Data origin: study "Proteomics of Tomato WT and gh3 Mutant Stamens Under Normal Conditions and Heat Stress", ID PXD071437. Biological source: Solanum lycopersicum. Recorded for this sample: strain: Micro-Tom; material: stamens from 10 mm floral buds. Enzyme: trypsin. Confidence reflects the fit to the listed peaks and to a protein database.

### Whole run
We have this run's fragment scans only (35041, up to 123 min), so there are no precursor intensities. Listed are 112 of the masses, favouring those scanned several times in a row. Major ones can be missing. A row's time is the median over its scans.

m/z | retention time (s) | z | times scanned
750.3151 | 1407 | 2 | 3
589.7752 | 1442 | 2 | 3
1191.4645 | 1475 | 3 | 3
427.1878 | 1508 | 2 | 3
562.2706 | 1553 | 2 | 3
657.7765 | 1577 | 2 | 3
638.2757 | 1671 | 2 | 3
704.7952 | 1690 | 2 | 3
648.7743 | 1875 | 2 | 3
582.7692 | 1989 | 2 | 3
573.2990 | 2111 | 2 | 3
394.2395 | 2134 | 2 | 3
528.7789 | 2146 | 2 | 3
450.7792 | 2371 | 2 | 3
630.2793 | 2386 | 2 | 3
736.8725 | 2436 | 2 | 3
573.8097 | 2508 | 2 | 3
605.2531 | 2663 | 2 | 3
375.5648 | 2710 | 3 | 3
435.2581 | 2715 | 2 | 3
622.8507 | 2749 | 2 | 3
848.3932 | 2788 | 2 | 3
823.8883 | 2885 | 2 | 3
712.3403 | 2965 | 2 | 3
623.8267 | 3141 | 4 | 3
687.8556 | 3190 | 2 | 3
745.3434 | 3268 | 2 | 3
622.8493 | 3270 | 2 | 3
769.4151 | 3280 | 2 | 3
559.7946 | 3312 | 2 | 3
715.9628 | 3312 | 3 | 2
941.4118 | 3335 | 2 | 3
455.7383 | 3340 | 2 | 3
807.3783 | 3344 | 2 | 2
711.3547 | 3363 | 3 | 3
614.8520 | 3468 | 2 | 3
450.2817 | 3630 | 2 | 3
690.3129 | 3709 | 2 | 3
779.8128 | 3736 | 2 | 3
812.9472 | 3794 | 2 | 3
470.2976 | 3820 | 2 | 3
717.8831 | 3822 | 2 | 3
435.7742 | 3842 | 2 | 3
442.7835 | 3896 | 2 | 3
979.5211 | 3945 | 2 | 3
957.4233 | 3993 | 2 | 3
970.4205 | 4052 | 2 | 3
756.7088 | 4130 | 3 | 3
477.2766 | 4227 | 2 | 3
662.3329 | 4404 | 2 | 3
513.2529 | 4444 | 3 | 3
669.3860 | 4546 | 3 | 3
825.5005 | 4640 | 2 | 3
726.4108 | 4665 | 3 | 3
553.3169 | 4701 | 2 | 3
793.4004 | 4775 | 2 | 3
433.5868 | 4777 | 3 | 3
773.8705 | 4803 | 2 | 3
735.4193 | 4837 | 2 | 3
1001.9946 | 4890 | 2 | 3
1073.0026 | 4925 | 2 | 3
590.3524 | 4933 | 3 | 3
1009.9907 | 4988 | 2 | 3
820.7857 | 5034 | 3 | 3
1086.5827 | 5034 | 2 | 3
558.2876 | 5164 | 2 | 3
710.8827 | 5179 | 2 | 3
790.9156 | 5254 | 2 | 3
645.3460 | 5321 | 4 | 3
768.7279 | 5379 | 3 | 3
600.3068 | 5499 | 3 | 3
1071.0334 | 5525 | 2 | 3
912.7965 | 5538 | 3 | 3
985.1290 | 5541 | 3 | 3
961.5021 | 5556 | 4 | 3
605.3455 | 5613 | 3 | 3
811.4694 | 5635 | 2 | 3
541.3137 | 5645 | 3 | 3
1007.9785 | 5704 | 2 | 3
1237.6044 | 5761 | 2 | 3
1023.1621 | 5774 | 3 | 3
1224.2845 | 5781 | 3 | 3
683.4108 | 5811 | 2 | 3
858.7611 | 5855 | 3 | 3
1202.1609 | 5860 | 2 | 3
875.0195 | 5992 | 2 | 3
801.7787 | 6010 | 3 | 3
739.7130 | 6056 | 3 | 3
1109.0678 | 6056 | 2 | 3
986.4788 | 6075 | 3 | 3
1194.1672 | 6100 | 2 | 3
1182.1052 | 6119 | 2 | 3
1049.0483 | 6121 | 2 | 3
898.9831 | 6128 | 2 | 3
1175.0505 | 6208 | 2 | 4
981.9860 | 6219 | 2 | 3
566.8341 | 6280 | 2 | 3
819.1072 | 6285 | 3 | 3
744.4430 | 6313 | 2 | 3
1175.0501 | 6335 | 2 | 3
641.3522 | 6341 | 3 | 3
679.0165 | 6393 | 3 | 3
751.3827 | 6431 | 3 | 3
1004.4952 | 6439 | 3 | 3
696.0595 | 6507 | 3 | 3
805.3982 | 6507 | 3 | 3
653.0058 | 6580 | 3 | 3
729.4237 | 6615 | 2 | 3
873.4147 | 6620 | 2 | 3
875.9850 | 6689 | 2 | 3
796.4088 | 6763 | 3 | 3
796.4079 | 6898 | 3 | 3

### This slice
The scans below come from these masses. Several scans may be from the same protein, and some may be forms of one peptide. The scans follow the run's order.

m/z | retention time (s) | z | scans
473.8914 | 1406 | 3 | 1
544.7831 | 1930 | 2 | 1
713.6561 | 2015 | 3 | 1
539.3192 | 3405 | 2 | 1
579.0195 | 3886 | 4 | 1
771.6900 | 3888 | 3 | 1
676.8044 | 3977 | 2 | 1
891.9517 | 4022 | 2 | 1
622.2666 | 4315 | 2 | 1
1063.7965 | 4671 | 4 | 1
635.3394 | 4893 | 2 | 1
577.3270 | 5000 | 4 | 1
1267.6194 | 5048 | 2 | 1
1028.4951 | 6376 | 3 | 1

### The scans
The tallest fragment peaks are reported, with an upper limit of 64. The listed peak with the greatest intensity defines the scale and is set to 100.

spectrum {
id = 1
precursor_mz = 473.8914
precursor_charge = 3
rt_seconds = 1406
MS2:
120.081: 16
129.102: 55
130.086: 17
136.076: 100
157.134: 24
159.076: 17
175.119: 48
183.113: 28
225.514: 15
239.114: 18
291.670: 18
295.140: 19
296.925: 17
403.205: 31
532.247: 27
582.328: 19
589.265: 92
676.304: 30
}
Annotated peaks:
- 175.119: y1
- 403.205: y3
- 532.247: y4
- 589.265: y5
- 295.140: y5^2+
- 676.304: y6
- 157.134: a2
- 159.076: int. AS
- 239.114: int. TH
- 136.076: Imm-Y
Ranked matches:
1) ALTHASYSGENNR, 0.90

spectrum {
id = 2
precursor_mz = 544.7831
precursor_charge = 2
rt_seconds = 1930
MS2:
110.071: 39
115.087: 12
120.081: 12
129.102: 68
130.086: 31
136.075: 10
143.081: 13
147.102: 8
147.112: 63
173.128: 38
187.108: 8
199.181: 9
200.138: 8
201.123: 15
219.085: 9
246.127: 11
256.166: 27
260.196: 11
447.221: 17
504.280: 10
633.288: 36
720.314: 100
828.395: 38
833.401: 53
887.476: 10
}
Annotated peaks: nothing assigned
Ranked matches: no confident match

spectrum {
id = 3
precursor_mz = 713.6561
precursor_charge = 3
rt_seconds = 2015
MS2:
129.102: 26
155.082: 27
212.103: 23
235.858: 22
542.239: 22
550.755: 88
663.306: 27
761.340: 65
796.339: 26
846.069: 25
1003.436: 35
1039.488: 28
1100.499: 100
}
Annotated peaks:
- 761.340: y6
- 1003.436: y8
- 1100.499: y9
- 550.755: y9^2+
- 663.306: y12^2+
- 1039.488: b10
- 542.239: y9-NH3^2+
- 796.339: b7-H2O
- 155.082: int. PG
- 212.103: int. PN
Ranked matches:
1) QKDSPEEPGAPNQDEDNLR, 0.60

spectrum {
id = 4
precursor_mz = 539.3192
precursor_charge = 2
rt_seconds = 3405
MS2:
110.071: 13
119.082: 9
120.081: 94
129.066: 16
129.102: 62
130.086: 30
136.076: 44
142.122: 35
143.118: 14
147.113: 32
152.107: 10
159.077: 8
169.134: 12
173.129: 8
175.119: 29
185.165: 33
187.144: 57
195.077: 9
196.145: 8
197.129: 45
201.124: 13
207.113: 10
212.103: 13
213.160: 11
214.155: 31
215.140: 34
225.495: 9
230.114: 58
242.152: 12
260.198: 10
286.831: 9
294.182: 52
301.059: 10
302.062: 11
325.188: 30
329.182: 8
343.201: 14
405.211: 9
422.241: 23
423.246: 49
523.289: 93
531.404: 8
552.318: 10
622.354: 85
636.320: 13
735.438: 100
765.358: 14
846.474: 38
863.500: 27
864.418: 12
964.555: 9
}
Annotated peaks:
- 147.113: y1
- 294.182: y2
- 422.241: y3
- 523.289: y4
- 622.354: y5
- 735.438: y6
- 863.500: y7
- 964.555: y8
- 215.140: b2
- 343.201: b3
- 129.102: y1-H2O
- 130.086: y1-NH3
- 405.211: y3-NH3
- 846.474: y7-NH3
- 423.246: y7-H2O^2+
- 197.129: b2-H2O
- 325.188: b3-H2O
- 187.144: a2
- 173.129: int. VT-CO
- 185.165: int. IV-CO
- 201.124: int. VT
- 212.103: int. TQ-H2O
- 213.160: int. IV
- 214.155: int. QI-CO
- 230.114: int. TQ
- 242.152: int. QI
- 329.182: int. VTQ
- 120.081: Imm-F
Ranked matches:
1) LTQIVTQFK, 0.99

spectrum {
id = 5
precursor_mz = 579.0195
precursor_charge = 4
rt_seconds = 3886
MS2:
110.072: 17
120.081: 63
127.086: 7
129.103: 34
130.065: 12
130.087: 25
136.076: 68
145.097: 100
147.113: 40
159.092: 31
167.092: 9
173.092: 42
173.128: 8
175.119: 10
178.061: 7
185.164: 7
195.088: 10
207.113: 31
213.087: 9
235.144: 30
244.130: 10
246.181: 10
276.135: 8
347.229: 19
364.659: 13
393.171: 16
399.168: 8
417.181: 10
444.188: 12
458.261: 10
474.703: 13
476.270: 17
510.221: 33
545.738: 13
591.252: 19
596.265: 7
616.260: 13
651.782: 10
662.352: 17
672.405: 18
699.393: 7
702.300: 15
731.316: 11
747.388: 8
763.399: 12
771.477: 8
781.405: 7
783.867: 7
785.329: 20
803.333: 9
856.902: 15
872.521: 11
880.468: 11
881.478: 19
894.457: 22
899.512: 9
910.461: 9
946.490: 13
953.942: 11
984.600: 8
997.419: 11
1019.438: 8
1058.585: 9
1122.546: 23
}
Annotated peaks:
- 147.113: y1
- 246.181: y2
- 347.229: y3
- 476.270: y4
- 662.352: y5
- 763.399: y6
- 910.461: y7
- 1122.546: y9
- 856.902: y14^2+
- 953.942: y16^2+
- 173.092: b2
- 244.130: b3
- 596.265: b11^2+
- 702.300: b13^2+
- 129.103: y1-H2O
- 130.087: y1-NH3
- 458.261: y4-H2O
- 145.097: a2
- 167.092: int. GH-CO
- 195.088: int. GH
- 213.087: int. DP
- 444.188: int. GRDD
- 110.072: Imm-H
- 120.081: Imm-F
- 136.076: Imm-Y
- 159.092: Imm-W
Ranked matches:
1) TAAYGHFGRDDPDFTWETVK, 0.99

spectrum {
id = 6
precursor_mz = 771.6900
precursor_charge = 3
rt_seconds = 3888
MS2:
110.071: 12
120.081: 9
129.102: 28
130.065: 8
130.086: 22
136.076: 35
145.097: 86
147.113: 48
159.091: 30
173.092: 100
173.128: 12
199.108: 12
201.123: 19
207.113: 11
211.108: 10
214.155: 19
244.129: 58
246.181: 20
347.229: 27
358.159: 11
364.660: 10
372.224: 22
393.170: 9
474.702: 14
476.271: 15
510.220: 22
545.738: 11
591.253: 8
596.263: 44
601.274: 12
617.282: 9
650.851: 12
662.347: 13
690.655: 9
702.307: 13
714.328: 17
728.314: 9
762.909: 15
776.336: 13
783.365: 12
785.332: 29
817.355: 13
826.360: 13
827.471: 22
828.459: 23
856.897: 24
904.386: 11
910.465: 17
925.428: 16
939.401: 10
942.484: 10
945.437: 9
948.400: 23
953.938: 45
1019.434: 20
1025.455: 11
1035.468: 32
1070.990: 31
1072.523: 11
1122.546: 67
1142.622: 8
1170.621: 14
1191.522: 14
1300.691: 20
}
Same neutral mass as scan 5, in a different charge state and at about the same time. Shared peaks include that scan's y2, y3, y4, y5, y7, y9, y14^2+ and y16^2+.
Annotated peaks:
- 147.113: y1
- 246.181: y2
- 347.229: y3
- 476.271: y4
- 662.347: y5
- 910.465: y7
- 1122.546: y9
- 783.365: y13^2+
- 856.897: y14^2+
- 925.428: y15^2+
- 953.938: y16^2+
- 1035.468: y17^2+
- 690.655: y17^3+
- 1070.990: y18^2+
- 714.328: y18^3+
- 173.092: b2
- 244.129: b3
- 601.274: b6
- 1191.522: b11
- 596.263: b11^2+
- 702.307: b13^2+
- 826.360: b15^2+
- 129.102: y1-H2O
- 130.086: y1-NH3
- 817.355: b15-H2O^2+
- 145.097: a2
- 173.128: int. TV-CO
- 201.123: int. TV
- 110.071: Imm-H
- 120.081: Imm-F
- 136.076: Imm-Y
- 159.091: Imm-W
Ranked matches:
1) TAAYGHFGRDDPDFTWETVK, 0.99

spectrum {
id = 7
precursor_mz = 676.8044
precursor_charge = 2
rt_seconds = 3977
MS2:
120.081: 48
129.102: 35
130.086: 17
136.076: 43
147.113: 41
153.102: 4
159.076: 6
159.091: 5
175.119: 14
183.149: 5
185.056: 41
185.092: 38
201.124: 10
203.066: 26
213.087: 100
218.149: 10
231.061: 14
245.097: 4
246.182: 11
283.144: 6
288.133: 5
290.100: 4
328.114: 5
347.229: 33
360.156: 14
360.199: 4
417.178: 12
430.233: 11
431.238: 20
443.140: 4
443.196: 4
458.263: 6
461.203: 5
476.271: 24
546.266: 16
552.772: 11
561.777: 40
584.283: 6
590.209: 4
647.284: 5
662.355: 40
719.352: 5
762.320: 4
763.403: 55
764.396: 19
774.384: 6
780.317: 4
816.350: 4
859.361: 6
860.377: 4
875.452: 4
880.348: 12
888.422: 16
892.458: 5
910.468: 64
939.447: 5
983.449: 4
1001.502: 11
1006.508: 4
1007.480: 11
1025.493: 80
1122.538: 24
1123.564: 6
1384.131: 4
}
Against scan 6, the neutral mass is about 960.45 Da lighter. Shared peaks include scan 6's y1, y2, y3, y4, y5, y7 and y9. Moved by the same mass: that scan's b11 to 231.061 (b2 here).
Annotated peaks:
- 147.113: y1
- 246.182: y2
- 347.229: y3
- 476.271: y4
- 662.355: y5
- 763.403: y6
- 910.468: y7
- 1025.493: y8
- 1122.538: y9
- 561.777: y9^2+
- 231.061: b2
- 328.114: b3
- 443.140: b4
- 590.209: b5
- 129.102: y1-H2O
- 130.086: y1-NH3
- 458.263: y4-H2O
- 892.458: y7-H2O
- 1007.480: y8-H2O
- 552.772: y9-H2O^2+
- 203.066: a2
- 185.092: int. DP-CO
- 201.124: int. TV
- 213.087: int. DP
- 288.133: int. TW
- 360.156: int. PDF
- 417.178: int. TWE
- 461.203: int. PDFT
- 647.284: int. PDFTW
- 120.081: Imm-F
- 159.091: Imm-W
Ranked matches:
1) DDPDFTWETVK, 0.99

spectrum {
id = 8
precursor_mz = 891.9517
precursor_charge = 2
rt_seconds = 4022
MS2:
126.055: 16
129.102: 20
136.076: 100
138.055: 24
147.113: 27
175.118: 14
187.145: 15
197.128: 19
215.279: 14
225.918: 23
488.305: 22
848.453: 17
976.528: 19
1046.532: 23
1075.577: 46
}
Annotated peaks:
- 147.113: y1
- 488.305: y4
- 848.453: y7
- 976.528: y8
- 1075.577: y9
- 129.102: y1-H2O
- 197.128: b2-H2O
- 187.145: a2
- 136.076: Imm-Y
Ranked matches:
1) LTYSNEVQC(cam)TVLEVK, 0.90

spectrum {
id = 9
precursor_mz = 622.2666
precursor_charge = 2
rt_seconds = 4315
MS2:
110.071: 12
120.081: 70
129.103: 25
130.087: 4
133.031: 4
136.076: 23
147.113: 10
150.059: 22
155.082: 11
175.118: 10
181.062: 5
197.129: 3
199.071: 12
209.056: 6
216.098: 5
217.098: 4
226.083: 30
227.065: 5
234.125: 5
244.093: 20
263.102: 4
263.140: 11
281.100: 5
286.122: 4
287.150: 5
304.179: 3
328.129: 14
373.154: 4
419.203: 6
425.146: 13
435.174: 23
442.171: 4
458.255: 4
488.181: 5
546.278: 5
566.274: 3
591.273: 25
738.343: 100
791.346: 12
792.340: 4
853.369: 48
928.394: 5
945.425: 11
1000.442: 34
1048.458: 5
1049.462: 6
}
Annotated peaks:
- 150.059: y1
- 281.100: y2
- 435.174: y4
- 591.273: y5
- 738.343: y6
- 853.369: y7
- 1000.442: y8
- 244.093: b2
- 226.083: b2-H2O
- 227.065: b2-NH3
- 373.154: b3-H2O
- 488.181: b4-H2O
- 791.346: b6-H2O
- 792.340: b6-NH3
- 945.425: b8-H2O
- 216.098: a2
- 155.082: int. PG
- 263.102: int. FD
- 286.122: int. PGM
- 304.179: int. FR
- 419.203: int. DFR
- 458.255: int. FRPG
- 566.274: int. FDFR
- 120.081: Imm-F
Ranked matches:
1) ENFDFRPGMM, 0.99

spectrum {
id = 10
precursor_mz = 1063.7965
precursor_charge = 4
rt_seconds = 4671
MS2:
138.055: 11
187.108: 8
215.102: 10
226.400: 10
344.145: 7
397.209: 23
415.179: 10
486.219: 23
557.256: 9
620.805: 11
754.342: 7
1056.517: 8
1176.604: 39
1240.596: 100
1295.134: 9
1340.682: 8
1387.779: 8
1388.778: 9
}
Annotated peaks:
- 215.102: b2
- 344.145: b3
- 1240.596: b10
- 620.805: b10^2+
- 187.108: a2
Ranked matches:
1) VDEIERPLQC(cam)SAVVVPINDQKEHVSFFQDVFKPPER, 0.60

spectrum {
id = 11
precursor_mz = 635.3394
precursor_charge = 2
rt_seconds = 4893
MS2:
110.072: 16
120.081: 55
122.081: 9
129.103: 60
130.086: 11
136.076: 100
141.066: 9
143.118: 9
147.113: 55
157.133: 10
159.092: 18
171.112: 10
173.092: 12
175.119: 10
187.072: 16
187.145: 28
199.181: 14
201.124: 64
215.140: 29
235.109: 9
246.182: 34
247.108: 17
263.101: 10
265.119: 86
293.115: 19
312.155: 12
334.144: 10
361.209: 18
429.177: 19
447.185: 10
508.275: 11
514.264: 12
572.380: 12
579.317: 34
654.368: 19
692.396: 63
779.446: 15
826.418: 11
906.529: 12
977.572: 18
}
Annotated peaks:
- 147.113: y1
- 246.182: y2
- 361.209: y3
- 508.275: y4
- 579.317: y5
- 692.396: y6
- 906.529: y8
- 977.572: y9
- 293.115: b2
- 129.103: y1-H2O
- 130.086: y1-NH3
- 447.185: b4-H2O
- 265.119: a2
- 173.092: int. AT
- 187.145: int. TI-CO
- 215.140: int. TI
- 235.109: int. YA
- 263.101: int. FD
- 120.081: Imm-F
- 136.076: Imm-Y
Ranked matches:
1) EYATILAFDVK, 0.99

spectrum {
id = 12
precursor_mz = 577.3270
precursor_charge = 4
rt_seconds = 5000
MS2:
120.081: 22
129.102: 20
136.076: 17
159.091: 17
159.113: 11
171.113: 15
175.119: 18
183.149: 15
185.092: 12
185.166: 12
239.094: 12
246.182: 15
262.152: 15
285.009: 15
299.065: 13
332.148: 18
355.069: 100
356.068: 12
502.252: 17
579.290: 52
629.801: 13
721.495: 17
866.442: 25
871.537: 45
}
Annotated peaks:
- 175.119: y1
- 866.442: y7
- 502.252: y8^2+
- 579.290: y10^2+
- 629.801: y11^2+
- 721.495: b7
- 120.081: Imm-F
Ranked matches:
1) LKVPGLLVIDTPGHESFTNLR, 0.90

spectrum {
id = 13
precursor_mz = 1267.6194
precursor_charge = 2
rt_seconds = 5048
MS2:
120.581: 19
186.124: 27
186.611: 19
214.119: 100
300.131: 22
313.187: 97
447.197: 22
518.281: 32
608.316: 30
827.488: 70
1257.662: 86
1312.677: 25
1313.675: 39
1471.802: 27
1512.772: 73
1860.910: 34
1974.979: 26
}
Annotated peaks:
- 518.281: y4
- 827.488: y7
- 1257.662: y11
- 1471.802: y13
- 214.119: b2
- 313.187: b3
- 1860.910: y16-H2O
- 186.124: a2
Ranked matches:
1) NVVIDDDEYTIATEEPVILEEK, 0.90

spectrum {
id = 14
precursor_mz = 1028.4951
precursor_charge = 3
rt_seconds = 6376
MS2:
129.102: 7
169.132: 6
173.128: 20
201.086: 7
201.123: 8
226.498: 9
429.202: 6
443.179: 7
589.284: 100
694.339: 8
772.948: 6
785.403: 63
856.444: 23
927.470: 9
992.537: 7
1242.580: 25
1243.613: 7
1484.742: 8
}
Annotated peaks:
- 589.284: y5
- 785.403: y7
- 856.444: y8
- 927.470: y9
- 1242.580: y12
- 201.123: b2
- 129.102: y1-H2O
- 173.128: a2
- 201.086: int. AE
- 443.179: int. PSEE
Ranked matches:
1) TVQEDEDEIDKILAELGEEAAPVPSEEK, 0.60

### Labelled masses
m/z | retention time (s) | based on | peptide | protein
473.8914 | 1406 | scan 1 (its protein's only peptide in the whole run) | ALTHASYSGENNR | RNase III domain-containing protein (A0A3Q7GFV7) (rests on one peptide)
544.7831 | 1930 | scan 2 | no label | -
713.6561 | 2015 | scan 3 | QKDSPEEPGAPNQDEDNLR (uncertain) | Eukaryotic translation initiation factor 5B (A0A3Q7FKF3), if the peptide is right
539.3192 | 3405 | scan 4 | LTQIVTQFK | Eukaryotic translation initiation factor 5B (A0A3Q7FKF3)
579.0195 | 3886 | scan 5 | TAAYGHFGRDDPDFTWETVK | SAM3
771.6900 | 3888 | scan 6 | TAAYGHFGRDDPDFTWETVK | SAM3
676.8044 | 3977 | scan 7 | DDPDFTWETVK | SAM3
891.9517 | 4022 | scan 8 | LTYSNEVQC(cam)TVLEVK | Eukaryotic translation initiation factor 5B (A0A3Q7FKF3)
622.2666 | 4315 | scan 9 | ENFDFRPGMM | SAM3 (or a close relative)
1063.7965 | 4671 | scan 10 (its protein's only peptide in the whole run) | VDEIERPLQC(cam)SAVVVPINDQKEHVSFFQDVFKPPER (uncertain) | Uncharacterized protein (A0A3Q7IM47), if the peptide is right (rests on one peptide)
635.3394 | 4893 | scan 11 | EYATILAFDVK | Eukaryotic translation initiation factor 5B (A0A3Q7FKF3)
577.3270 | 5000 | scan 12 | LKVPGLLVIDTPGHESFTNLR | Eukaryotic translation initiation factor 5B (A0A3Q7FKF3)
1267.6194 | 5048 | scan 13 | NVVIDDDEYTIATEEPVILEEK | Eukaryotic translation initiation factor 5B (A0A3Q7FKF3)
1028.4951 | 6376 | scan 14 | TVQEDEDEIDKILAELGEEAAPVPSEEK (uncertain) | Eukaryotic translation initiation factor 5B (A0A3Q7FKF3), if the peptide is right

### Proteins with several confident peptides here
- Scans 4, 8, 11, 12 and 13: 5 peptides of Eukaryotic translation initiation factor 5B (A0A3Q7FKF3). These scans cover residues 74-95, 547-567, 645-653, 705-719 and 900-910 of its 1091 residues. Scans 3 and 14 may belong here too.
- Scans 5, 6, 7 and 9: 3 peptides of S-adenosylmethionine synthase 3 (SAM3, P43282). These scans cover residues 339-348 and 365-384 of its 390 residues. 1 of the peptides could also come from a close relative.